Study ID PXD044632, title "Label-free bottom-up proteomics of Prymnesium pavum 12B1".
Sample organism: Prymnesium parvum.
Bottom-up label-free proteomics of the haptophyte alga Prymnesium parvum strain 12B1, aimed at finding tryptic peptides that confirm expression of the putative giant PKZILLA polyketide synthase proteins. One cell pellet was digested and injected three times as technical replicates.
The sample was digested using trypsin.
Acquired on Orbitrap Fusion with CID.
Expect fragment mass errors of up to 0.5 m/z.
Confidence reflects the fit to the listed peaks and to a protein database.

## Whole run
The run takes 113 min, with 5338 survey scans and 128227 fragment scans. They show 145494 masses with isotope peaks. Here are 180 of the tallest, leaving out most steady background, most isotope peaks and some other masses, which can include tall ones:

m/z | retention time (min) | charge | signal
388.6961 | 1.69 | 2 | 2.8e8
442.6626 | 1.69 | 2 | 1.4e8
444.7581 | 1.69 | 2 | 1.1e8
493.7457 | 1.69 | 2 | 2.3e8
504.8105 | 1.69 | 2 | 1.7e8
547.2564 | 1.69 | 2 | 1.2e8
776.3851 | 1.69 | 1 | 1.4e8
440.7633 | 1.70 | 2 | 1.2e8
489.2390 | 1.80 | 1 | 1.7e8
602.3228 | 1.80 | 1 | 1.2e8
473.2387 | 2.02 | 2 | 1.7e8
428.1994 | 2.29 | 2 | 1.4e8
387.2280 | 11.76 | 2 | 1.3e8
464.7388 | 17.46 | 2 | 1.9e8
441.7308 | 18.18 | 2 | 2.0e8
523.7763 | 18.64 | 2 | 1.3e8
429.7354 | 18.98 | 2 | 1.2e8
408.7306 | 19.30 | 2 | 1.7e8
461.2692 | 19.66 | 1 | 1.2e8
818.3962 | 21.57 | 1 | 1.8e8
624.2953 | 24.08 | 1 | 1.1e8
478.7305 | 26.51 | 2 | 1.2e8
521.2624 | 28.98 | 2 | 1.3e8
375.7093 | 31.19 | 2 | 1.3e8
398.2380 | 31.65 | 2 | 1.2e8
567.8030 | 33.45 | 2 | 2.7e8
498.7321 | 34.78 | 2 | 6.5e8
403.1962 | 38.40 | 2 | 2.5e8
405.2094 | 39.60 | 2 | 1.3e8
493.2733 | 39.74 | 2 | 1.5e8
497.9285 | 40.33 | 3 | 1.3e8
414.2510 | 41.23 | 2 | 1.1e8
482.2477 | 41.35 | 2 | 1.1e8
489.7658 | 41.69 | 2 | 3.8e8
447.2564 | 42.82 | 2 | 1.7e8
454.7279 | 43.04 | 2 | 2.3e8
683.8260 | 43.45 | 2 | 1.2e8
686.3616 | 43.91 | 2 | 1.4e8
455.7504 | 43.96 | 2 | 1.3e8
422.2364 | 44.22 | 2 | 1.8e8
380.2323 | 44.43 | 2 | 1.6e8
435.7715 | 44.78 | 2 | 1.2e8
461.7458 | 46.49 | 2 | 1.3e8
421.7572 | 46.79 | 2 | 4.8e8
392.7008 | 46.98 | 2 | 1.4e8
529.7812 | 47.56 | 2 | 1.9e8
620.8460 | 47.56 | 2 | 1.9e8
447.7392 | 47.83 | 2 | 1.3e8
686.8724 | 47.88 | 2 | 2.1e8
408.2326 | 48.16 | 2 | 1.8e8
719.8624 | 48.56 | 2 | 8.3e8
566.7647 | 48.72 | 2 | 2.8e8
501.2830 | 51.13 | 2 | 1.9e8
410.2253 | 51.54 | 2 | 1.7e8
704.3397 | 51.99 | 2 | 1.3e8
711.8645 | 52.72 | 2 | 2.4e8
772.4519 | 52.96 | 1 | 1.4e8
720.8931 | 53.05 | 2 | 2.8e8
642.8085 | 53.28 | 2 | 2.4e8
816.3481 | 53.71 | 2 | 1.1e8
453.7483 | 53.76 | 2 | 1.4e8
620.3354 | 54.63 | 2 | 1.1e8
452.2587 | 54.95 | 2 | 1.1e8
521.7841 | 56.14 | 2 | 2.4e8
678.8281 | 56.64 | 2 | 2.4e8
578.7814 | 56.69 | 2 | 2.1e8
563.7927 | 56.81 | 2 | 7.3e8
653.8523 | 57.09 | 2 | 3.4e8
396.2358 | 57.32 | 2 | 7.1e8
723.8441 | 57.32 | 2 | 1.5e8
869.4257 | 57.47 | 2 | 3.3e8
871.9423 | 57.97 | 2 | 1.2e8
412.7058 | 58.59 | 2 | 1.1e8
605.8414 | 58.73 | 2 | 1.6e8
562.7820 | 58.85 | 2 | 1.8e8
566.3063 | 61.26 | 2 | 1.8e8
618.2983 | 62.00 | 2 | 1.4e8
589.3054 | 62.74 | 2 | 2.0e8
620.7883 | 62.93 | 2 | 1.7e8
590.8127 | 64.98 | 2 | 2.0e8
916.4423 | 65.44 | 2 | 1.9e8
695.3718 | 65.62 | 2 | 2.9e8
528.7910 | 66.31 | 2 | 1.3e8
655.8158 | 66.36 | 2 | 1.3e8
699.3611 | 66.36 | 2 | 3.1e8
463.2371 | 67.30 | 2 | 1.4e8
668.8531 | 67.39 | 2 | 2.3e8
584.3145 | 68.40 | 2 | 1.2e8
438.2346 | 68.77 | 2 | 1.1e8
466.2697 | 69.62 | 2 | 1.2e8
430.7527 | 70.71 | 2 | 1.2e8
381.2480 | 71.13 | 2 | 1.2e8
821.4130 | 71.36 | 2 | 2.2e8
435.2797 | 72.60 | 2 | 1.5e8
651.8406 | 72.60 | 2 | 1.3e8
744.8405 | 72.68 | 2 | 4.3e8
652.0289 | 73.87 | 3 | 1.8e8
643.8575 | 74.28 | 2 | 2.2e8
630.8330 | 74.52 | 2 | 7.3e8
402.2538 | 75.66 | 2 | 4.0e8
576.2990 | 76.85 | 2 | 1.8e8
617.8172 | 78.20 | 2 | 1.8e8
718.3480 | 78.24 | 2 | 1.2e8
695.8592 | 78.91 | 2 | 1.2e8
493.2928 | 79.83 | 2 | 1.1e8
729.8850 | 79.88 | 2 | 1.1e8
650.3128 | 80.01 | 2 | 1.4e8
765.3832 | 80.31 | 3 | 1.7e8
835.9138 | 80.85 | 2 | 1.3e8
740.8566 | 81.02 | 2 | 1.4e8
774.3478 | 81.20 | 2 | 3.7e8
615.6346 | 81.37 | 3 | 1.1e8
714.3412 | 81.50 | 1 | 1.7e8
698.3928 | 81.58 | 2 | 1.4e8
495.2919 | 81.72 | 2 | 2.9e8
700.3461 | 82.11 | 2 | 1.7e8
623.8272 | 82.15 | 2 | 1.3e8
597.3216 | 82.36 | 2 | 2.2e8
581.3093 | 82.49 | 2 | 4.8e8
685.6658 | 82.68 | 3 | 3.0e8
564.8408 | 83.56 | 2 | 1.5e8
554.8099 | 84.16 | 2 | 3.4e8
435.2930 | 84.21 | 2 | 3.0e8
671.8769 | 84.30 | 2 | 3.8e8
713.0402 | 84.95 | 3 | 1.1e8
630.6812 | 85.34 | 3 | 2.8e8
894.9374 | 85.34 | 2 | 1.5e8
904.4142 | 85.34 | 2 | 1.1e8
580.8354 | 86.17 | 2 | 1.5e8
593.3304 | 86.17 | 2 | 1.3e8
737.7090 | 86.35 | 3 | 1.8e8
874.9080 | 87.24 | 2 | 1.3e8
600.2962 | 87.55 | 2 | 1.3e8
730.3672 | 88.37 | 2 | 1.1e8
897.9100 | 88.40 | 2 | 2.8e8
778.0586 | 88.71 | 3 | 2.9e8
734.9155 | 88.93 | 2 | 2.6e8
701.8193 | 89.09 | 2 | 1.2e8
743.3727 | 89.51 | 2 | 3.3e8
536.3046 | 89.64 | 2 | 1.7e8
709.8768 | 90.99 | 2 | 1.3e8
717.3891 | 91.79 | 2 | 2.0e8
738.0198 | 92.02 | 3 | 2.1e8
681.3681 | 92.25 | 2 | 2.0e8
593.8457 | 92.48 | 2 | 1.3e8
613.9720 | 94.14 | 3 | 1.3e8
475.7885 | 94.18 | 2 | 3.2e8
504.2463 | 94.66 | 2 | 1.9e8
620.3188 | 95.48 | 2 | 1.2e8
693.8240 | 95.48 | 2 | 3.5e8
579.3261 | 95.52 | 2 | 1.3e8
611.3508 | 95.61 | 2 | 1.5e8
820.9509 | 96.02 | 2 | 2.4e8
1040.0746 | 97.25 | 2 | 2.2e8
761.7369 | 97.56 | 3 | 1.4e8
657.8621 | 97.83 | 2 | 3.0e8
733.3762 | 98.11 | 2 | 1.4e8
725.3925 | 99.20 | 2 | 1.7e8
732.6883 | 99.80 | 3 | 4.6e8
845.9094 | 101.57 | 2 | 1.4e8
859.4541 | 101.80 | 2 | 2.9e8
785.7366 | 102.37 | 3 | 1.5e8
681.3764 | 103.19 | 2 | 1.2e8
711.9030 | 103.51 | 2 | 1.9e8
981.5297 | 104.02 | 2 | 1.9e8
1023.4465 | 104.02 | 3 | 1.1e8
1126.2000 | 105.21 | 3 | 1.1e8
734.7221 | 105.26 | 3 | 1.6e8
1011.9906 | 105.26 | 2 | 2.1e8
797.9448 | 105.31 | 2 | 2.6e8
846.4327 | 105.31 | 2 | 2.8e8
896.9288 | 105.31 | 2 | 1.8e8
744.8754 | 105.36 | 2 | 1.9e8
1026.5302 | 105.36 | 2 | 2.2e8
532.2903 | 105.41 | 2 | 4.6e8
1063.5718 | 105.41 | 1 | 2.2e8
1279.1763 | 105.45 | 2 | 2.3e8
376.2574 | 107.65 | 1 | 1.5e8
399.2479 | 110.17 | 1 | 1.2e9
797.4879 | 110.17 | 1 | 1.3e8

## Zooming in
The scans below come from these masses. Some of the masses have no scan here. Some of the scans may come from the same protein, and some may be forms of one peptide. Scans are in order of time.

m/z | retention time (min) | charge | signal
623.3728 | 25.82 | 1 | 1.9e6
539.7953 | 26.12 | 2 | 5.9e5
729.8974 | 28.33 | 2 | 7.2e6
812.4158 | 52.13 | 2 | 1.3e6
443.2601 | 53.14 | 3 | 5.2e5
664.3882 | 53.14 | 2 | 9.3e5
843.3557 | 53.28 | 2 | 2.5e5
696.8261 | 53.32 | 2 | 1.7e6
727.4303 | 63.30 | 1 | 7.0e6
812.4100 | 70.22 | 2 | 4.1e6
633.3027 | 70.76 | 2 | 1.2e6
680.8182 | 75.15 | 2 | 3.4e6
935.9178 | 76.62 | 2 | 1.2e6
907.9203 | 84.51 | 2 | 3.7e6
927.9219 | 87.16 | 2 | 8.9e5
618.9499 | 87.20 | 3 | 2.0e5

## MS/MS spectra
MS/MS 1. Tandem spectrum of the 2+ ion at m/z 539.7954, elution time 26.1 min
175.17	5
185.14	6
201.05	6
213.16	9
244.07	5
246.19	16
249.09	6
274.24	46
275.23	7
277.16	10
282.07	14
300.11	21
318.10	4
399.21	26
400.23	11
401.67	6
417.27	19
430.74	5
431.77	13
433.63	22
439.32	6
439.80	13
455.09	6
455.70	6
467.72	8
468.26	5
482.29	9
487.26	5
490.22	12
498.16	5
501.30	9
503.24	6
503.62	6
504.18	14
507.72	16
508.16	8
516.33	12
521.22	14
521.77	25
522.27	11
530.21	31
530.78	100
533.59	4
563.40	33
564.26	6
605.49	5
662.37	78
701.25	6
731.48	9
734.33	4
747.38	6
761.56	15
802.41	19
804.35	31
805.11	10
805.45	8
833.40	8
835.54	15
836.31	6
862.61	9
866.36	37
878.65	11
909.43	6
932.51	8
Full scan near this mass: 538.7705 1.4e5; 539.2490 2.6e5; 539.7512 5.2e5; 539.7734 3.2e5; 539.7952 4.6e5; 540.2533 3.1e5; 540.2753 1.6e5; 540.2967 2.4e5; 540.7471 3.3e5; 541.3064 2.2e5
Annotation: y4 = 563.40; y5 = 662.37; y6 = 761.56; y7 = 862.61; y7 2+ = 431.77; y8 2+ = 482.29; b3 = 318.10; b4 = 417.27; b5 = 516.33; b7 = 835.54; b8 = 932.51; b3-H2O = 300.11; b4-H2O = 399.21; parent-H2O 2+ = 530.78; y4 iso1 = 564.26
Candidate sequences:
1. DTTVVYRPK: 99%

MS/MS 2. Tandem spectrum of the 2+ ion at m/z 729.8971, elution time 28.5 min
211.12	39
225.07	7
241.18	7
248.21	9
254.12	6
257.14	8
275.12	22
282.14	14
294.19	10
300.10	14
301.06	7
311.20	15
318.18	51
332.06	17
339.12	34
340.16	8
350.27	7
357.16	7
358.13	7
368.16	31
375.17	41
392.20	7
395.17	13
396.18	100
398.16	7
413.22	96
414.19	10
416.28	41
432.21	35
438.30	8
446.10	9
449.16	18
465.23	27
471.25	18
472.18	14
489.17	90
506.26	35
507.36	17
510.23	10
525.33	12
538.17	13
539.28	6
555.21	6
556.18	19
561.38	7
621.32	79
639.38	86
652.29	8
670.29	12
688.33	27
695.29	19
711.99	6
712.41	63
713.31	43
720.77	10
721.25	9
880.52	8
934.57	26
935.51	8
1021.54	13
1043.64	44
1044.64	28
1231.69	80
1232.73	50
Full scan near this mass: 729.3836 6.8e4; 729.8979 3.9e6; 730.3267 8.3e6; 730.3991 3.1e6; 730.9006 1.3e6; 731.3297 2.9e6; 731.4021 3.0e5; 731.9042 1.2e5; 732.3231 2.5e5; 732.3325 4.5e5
Annotation: nothing assigned
Candidate sequences: unidentified

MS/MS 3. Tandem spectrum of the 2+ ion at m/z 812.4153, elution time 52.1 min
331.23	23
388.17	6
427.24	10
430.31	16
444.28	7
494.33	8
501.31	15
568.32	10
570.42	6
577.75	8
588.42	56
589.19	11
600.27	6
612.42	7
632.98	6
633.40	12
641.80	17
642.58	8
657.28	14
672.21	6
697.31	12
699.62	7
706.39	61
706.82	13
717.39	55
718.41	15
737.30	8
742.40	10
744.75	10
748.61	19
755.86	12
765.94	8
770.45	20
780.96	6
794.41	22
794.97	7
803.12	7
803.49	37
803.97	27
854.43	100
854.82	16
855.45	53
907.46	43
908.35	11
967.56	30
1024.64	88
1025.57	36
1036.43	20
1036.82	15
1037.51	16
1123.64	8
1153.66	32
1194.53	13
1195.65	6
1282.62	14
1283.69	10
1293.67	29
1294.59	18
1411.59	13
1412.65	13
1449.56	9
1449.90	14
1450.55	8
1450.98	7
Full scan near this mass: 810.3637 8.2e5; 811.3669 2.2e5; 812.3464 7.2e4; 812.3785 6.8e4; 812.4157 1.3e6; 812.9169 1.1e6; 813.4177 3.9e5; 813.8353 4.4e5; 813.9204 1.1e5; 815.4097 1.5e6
Annotation: nothing assigned
Candidate sequences: no peptide assigned

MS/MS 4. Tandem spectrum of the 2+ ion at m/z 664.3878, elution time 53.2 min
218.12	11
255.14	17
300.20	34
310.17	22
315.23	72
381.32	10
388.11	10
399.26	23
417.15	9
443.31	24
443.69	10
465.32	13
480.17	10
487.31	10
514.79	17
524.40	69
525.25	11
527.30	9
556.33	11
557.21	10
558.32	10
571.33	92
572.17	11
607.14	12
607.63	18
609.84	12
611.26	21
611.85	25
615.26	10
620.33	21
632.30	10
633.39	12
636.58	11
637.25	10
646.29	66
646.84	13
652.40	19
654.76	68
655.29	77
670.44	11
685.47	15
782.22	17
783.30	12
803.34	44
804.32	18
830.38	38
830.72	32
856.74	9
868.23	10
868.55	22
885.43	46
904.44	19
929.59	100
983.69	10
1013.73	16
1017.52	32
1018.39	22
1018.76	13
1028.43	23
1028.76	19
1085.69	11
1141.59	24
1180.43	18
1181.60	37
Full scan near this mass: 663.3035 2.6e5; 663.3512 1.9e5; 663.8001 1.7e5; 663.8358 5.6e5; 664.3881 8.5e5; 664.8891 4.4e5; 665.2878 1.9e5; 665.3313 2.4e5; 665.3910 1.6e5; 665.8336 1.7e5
Annotation: y2 = 218.12; y3 = 315.23; y4 = 443.31; y5 = 556.33; y6 = 670.44; y7 = 830.38; y8 = 929.59; y8 2+ = 465.32; y9 = 1028.43; y9 2+ = 514.79; y10 = 1141.59; y10 2+ = 571.33; b3 = 300.20; b4 = 399.26; b8 = 885.43; b9 = 1013.73; b11 = 1181.60; b4-H2O = 381.32; b5-H2O = 480.17; b8-NH3 = 868.55; parent-H2O 2+ = 655.29
Candidate sequences:
1. SVLVVC[Carbamidomethyl]NLKPAK: 99%

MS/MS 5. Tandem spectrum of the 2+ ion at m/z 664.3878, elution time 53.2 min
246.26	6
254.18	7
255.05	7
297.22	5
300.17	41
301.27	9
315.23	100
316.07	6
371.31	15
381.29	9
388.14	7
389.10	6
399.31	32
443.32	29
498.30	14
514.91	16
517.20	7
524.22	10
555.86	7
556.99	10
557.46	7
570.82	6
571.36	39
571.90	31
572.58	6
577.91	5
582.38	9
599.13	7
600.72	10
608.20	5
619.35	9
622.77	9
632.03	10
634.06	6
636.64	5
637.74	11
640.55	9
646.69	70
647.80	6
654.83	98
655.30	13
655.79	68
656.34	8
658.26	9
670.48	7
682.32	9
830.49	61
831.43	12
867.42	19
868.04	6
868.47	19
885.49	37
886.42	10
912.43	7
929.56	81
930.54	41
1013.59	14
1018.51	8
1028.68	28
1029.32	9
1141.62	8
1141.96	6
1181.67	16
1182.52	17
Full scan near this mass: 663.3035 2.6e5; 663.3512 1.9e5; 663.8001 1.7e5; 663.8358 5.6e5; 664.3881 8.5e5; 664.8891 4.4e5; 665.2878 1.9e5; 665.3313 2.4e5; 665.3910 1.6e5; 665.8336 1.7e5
The same precursor as scan 4 and at about the same time. The peaks in common include that scan's y4, y6, y7, y8, y9, y9 2+, y10 and y10 2+.
Annotation: y3 = 315.23; y4 = 443.32; y6 = 670.48; y7 = 830.49; y8 = 929.56; y9 = 1028.68; y9 2+ = 514.91; y10 = 1141.62; y10 2+ = 571.36; b3 = 300.17; b4 = 399.31; b5 = 498.30; b6 = 658.26; b8 = 885.49; b9 = 1013.59; b10 2+ = 555.86; b11 = 1181.67; y3-H2O = 297.22; y8-NH3 = 912.43; b4-H2O = 381.29; b8-H2O = 867.42; b8-NH3 = 868.47; a4 = 371.31; parent-H2O 2+ = 655.30; y7 iso1 = 831.43; b8 iso1 = 886.42; y8 iso1 = 930.54
Candidate sequences:
1. SVLVVC[Carbamidomethyl]NLKPAK: 99%

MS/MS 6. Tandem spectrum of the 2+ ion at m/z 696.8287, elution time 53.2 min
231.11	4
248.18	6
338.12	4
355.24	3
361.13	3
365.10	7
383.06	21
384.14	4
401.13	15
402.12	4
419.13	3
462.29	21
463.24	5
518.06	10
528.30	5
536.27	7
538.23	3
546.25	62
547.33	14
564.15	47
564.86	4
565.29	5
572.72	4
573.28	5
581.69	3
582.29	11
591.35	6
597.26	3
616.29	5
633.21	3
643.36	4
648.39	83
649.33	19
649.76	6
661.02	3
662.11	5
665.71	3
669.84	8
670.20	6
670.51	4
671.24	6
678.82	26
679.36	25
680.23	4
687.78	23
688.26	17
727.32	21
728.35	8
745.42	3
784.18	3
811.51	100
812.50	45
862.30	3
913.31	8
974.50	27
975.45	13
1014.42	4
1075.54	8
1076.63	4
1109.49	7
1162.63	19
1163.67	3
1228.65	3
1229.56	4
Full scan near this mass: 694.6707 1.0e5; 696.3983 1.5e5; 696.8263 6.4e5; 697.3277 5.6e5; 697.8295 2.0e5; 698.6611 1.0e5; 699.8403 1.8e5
Annotation: y2 = 248.18; y3 = 361.13; y4 = 462.29; y5 = 591.35; y6 = 648.39; y7 = 811.51; y8 = 974.50; y9 = 1075.54; y10 = 1162.63; b2 = 231.11; b4 = 419.13; b5 = 582.29; b6 = 745.42; b4-H2O = 401.13; b5-H2O = 564.15; b6-H2O = 727.32; b8-H2O = 913.31; b9-H2O = 1014.42; b11-H2O = 1228.65; parent-H2O 2+ = 687.78; b4-H2O iso1 = 402.12; y4 iso1 = 463.24; y6 iso1 = 649.33; b6-H2O iso1 = 728.35; y7 iso1 = 812.50; y8 iso1 = 975.45; y9 iso1 = 1076.63; y10 iso1 = 1163.67
Candidate sequences:
1. ETSTYYGETLTK: 99%

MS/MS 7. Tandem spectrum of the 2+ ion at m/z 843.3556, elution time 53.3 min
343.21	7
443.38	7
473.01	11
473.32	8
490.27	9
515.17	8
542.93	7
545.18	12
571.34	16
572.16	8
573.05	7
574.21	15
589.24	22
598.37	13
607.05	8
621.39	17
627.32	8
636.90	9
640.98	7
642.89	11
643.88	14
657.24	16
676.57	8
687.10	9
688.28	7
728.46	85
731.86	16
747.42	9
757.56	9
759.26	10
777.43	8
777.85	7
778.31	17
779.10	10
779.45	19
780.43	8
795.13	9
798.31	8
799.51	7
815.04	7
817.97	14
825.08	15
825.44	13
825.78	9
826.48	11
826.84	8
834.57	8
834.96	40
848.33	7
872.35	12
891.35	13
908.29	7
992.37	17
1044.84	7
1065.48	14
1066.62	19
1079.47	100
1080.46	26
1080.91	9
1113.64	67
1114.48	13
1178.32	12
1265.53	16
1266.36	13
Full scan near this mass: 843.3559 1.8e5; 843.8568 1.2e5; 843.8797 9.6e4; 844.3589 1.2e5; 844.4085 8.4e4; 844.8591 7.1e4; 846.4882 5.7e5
Annotation: y6 = 778.31; y7 = 891.35; y8 = 992.37; y9 = 1079.47; y11 = 1265.53; b8 = 908.29; b4-H2O = 490.27; b5-H2O = 589.24; b7-H2O = 777.43; parent-H2O 2+ = 834.57; y9 iso1 = 1080.46; y11 iso1 = 1266.36
Candidate sequences:
1. EYQSVSTLDEDEDR: 99%

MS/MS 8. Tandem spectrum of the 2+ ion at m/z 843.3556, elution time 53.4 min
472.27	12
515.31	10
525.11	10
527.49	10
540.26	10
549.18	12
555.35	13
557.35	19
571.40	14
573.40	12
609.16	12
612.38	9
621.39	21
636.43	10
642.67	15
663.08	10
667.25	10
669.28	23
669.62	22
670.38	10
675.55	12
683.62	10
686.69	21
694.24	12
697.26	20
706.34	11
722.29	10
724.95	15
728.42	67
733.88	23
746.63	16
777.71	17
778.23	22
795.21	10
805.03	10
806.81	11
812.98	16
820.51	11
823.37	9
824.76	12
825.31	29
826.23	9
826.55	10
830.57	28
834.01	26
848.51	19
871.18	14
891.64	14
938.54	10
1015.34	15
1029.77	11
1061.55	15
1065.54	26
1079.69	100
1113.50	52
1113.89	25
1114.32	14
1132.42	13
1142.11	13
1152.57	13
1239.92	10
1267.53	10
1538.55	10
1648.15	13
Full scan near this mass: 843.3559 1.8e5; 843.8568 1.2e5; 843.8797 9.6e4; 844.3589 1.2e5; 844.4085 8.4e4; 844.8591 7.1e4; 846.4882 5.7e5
Annotation: y5 = 663.08; y6 = 778.23; y9 = 1079.69; y9 2+ = 540.26; b6 = 694.24; b7 = 795.21; b10 = 1152.57; b11 = 1267.53
Candidate sequences:
1. EYQSVSTLDEDEDR: 99%

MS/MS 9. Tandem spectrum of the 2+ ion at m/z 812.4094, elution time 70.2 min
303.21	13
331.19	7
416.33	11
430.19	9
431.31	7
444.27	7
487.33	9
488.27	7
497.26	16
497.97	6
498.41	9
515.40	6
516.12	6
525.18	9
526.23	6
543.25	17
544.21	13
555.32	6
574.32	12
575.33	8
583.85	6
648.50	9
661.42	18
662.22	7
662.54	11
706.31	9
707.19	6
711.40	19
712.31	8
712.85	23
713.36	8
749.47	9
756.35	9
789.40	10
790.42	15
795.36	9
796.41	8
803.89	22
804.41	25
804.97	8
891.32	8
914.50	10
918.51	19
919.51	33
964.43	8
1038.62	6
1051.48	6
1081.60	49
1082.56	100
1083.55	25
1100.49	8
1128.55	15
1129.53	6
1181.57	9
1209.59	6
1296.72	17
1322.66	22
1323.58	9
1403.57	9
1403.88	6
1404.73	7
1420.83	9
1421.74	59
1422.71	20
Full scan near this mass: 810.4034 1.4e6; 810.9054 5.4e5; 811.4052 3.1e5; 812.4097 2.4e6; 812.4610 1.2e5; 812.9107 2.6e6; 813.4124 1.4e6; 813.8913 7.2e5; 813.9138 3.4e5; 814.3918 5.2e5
Annotation: y3 = 303.21; y4 = 416.33; y5 = 487.33; y6 = 574.32; y7 = 661.42; y7 2+ = 331.19; y8 = 789.40; y9 = 918.51; y10 = 1081.60; y12 2+ = 648.50; y13 2+ = 712.85; y14 2+ = 756.35; b4 = 444.27; b5 = 543.25; b6 = 706.31; b13 = 1420.83; a5 = 515.40; y7 iso1 = 662.22
Candidate sequences:
1. ISQDVYEQSSALVGK: 99%

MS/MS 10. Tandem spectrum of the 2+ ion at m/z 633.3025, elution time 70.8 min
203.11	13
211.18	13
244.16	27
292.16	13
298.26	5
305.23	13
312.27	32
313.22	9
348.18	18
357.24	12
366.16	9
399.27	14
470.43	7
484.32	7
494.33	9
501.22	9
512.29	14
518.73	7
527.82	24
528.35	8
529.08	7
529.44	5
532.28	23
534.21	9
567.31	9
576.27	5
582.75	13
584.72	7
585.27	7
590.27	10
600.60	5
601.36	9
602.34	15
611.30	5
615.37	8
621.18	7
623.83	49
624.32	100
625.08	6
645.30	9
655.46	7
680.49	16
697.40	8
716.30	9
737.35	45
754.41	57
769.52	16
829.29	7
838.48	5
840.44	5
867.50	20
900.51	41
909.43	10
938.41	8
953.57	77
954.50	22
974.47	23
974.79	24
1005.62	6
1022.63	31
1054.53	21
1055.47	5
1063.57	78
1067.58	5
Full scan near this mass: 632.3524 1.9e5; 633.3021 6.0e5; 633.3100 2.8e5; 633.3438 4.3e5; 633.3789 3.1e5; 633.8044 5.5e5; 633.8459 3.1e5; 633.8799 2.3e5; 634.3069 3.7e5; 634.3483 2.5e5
Annotation: y3 = 305.23; y6 = 590.27; y7 = 737.35; y8 = 900.51; y9 = 1063.57; y9 2+ = 532.28; y10 2+ = 582.75; b2 = 203.11; b3 = 366.16; b4 = 529.08; b3-H2O = 348.18; a4 = 501.22; parent-H2O 2+ = 624.32
Candidate sequences:
1. TTYYFDAVGTK: 99%

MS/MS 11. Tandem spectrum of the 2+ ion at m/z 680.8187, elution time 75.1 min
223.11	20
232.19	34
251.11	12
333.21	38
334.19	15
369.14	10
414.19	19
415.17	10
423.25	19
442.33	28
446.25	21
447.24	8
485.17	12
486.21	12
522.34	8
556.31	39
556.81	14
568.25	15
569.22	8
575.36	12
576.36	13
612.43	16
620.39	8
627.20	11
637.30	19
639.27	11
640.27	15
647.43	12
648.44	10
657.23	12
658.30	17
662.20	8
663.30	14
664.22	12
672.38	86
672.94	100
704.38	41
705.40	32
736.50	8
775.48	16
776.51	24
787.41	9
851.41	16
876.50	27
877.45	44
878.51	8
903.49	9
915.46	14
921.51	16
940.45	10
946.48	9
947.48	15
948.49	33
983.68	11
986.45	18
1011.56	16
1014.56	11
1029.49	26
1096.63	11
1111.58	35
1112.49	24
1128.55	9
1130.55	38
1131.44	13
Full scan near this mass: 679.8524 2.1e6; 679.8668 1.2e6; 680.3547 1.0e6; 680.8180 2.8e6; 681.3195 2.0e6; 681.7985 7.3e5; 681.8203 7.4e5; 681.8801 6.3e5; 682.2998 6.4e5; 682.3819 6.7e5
Annotation: y2 = 232.19; y3 = 333.21; y4 = 446.25; y5 = 575.36; y6 = 704.38; y7 = 775.48; y8 = 876.50; y9 = 947.48; y11 2+ = 637.30; b2 = 251.11; b3 = 414.19; b4 = 485.17; b6 = 657.23; b8 = 915.46; b5-H2O = 568.25; b6-H2O = 639.27; b10-H2O = 1111.58; a2 = 223.11; y4 iso1 = 447.24; b10-H2O iso1 = 1112.49
Candidate sequences:
1. SYYATAEELTGR: 99%

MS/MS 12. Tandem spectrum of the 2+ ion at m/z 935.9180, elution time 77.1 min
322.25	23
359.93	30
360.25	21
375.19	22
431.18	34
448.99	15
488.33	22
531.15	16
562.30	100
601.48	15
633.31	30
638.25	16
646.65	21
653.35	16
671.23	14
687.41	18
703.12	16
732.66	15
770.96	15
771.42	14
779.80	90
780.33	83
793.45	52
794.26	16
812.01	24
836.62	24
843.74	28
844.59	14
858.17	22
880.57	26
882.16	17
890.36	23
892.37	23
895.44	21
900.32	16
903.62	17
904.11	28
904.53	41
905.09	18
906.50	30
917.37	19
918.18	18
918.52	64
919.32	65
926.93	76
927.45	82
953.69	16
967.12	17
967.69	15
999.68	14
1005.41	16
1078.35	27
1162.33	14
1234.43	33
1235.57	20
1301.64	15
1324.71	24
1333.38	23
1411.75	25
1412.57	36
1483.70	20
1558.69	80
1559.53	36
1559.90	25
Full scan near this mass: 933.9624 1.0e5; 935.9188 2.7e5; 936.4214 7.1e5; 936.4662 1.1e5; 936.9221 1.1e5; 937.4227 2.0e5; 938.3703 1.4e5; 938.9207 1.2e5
Annotation: y5 = 562.30; y6 = 633.31; y7 = 793.45; y8 = 906.50; y9 = 1005.41; y12 = 1324.71; y13 = 1411.75; parent-H2O 2+ = 926.93; y7 iso1 = 794.26
Candidate sequences:
1. LAGFASDGM[Oxidation]VLC[Carbamidomethyl]ASNADR: 90%

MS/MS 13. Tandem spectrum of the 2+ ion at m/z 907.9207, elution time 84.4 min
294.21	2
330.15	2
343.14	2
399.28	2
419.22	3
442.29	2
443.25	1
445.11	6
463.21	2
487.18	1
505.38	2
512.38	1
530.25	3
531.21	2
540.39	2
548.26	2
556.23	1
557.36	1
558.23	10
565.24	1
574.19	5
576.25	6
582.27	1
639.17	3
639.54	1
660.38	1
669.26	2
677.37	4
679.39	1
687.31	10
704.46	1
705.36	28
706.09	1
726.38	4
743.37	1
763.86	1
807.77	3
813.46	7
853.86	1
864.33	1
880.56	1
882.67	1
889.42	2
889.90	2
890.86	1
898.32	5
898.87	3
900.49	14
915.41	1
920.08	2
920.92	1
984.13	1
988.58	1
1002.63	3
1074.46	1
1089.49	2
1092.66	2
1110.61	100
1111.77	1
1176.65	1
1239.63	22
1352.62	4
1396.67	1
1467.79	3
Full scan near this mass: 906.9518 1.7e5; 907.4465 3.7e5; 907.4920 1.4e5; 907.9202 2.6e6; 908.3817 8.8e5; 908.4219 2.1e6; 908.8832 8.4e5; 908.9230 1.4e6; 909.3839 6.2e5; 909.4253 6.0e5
Annotation: y5 = 419.22; y8 = 726.38; y9 = 813.46; y10 = 900.49; y12 = 1110.61; y13 = 1239.63; y14 = 1352.62; y15 = 1467.79; b4 = 463.21; b5 = 576.25; b6 = 705.36; b9 = 1002.63; b13 = 1396.67; y12-H2O = 1092.66; b3-H2O = 330.15; b4-H2O = 445.11; b5-H2O = 558.23; b6-H2O = 687.31; a5 = 548.26; a6 = 677.37; parent-H2O 2+ = 898.87; y12 iso1 = 1111.77
Candidate sequences:
1. EAFDLEPISSSGYSGGAK: 99%

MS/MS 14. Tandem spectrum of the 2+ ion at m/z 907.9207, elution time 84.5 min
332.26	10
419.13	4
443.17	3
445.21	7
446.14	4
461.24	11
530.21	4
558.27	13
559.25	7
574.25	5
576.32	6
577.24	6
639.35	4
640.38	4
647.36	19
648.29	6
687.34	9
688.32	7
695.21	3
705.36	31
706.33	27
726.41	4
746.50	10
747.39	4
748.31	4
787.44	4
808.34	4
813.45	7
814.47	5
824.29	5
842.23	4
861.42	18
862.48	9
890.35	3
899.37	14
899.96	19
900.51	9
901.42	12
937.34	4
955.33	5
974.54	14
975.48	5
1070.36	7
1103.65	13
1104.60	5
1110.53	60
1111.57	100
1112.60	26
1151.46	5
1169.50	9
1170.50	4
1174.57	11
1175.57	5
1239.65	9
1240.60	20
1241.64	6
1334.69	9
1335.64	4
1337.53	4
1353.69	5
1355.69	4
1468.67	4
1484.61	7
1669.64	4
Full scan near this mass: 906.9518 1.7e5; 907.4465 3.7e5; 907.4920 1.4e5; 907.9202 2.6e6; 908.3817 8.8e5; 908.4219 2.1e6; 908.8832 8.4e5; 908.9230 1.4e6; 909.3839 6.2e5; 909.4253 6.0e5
Same precursor as scan 13 and at about the same time. The peaks in common include scan 13's b5, b6, y5, y8, y9, y12 and y13.
Annotation: y4 = 332.26; y5 = 419.13; y7 = 639.35; y8 = 726.41; y9 = 813.45; y12 = 1110.53; y13 = 1239.65; b5 = 576.32; b6 = 705.36; y14-H2O = 1334.69; b4-H2O = 445.21; b5-H2O = 558.27; b6-H2O = 687.34; a9 = 974.54
Candidate sequences:
1. EAFDLEPISSSGYSGGAK: 99%

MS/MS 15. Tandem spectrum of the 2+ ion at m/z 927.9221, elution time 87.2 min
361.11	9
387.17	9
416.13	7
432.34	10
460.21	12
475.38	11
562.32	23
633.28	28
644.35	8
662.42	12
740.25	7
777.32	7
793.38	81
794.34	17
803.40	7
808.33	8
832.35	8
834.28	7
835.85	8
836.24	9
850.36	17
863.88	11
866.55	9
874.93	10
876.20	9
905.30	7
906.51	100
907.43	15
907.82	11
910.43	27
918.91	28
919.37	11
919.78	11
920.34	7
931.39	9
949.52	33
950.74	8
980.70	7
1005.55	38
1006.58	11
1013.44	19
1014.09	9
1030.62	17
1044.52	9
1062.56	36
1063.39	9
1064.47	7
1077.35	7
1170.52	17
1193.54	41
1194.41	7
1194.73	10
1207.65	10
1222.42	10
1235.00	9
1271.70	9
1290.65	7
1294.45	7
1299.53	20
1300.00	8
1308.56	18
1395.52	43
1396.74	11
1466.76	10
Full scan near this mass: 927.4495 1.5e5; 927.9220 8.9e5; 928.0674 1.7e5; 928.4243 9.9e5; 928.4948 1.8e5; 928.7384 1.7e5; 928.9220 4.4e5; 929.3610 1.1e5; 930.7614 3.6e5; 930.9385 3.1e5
Against scan 12, this peptide measures about 15.99 Da lighter. The peaks in common include that scan's y5, y6, y7, y8 and y9. Shifted by that mass: that scan's y12 to 1308.56, y13 to 1395.52.
Annotation: y4 = 475.38; y5 = 562.32; y6 = 633.28; y7 = 793.38; y8 = 906.51; y9 = 1005.55; y11 = 1193.54; y12 = 1308.56; y13 = 1395.52; y14 = 1466.76; y16 2+ = 835.85; b5 = 460.21; b7 = 662.42; b9 = 850.36; b10 = 949.52; b11 = 1062.56; y12-H2O = 1290.65; b7-H2O = 644.35; b9-H2O = 832.35; b10-H2O = 931.39; b11-H2O = 1044.52; a5 = 432.34; y3 or a4 = 361.11; parent-H2O 2+ = 918.91; y7 iso1 = 794.34; y8 iso1 = 907.43; y9 iso1 = 1006.58; b11 iso1 = 1063.39; y11 iso1 = 1194.41
Candidate sequences:
1. LAGFASDGMVLC[Carbamidomethyl]ASNADR: 99%

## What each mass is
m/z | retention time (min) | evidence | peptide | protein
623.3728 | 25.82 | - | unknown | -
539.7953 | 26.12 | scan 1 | DTTVVYRPK | Uncharacterized protein (A0AB34IS84)
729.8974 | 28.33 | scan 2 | unknown | -
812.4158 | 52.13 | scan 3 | unknown | -
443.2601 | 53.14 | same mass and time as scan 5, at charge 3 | SVLVVC[Carbamidomethyl]NLKPAK | tRNA-binding domain-containing protein (A0AB34ILP3)
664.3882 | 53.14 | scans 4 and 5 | SVLVVC[Carbamidomethyl]NLKPAK | tRNA-binding domain-containing protein (A0AB34ILP3)
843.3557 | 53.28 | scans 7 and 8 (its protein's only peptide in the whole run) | EYQSVSTLDEDEDR | MORN repeat-containing protein 5 (A0AB34J2I4) (rests on one peptide)
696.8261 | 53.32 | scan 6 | ETSTYYGETLTK | Uncharacterized protein (A0AB34IS84)
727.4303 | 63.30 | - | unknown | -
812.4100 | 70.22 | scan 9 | ISQDVYEQSSALVGK | Choline transporter-like protein (A0AB34ING2)
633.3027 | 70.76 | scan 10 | TTYYFDAVGTK | Uncharacterized protein (A0AB34IS84)
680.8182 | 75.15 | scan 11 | SYYATAEELTGR | tRNA-binding domain-containing protein (A0AB34ILP3)
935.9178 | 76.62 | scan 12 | LAGFASDGM[Oxidation]VLC[Carbamidomethyl]ASNADR | tRNA-binding domain-containing protein (A0AB34ILP3)
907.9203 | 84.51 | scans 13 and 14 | EAFDLEPISSSGYSGGAK | Choline transporter-like protein (A0AB34ING2)
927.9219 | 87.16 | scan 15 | LAGFASDGMVLC[Carbamidomethyl]ASNADR | tRNA-binding domain-containing protein (A0AB34ILP3)
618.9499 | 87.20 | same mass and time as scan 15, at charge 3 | LAGFASDGMVLC[Carbamidomethyl]ASNADR | tRNA-binding domain-containing protein (A0AB34ILP3)

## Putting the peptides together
- Scans 1, 6 and 10: 3 peptides of Uncharacterized protein (AB1Y20_008689, A0AB34IS84). These scans cover residues 30-41, 70-80 and 90-98 of its 216 residues.
- Scans 4, 5, 11, 12 and 15: 3 peptides of tRNA-binding domain-containing protein (AB1Y20_011108, A0AB34ILP3). These scans cover residues 104-145 of its 224 residues.
- Scans 9, 13 and 14: 2 peptides of Choline transporter-like protein (AB1Y20_011974, A0AB34ING2). These scans cover residues 71-85 and 725-742 of its 749 residues.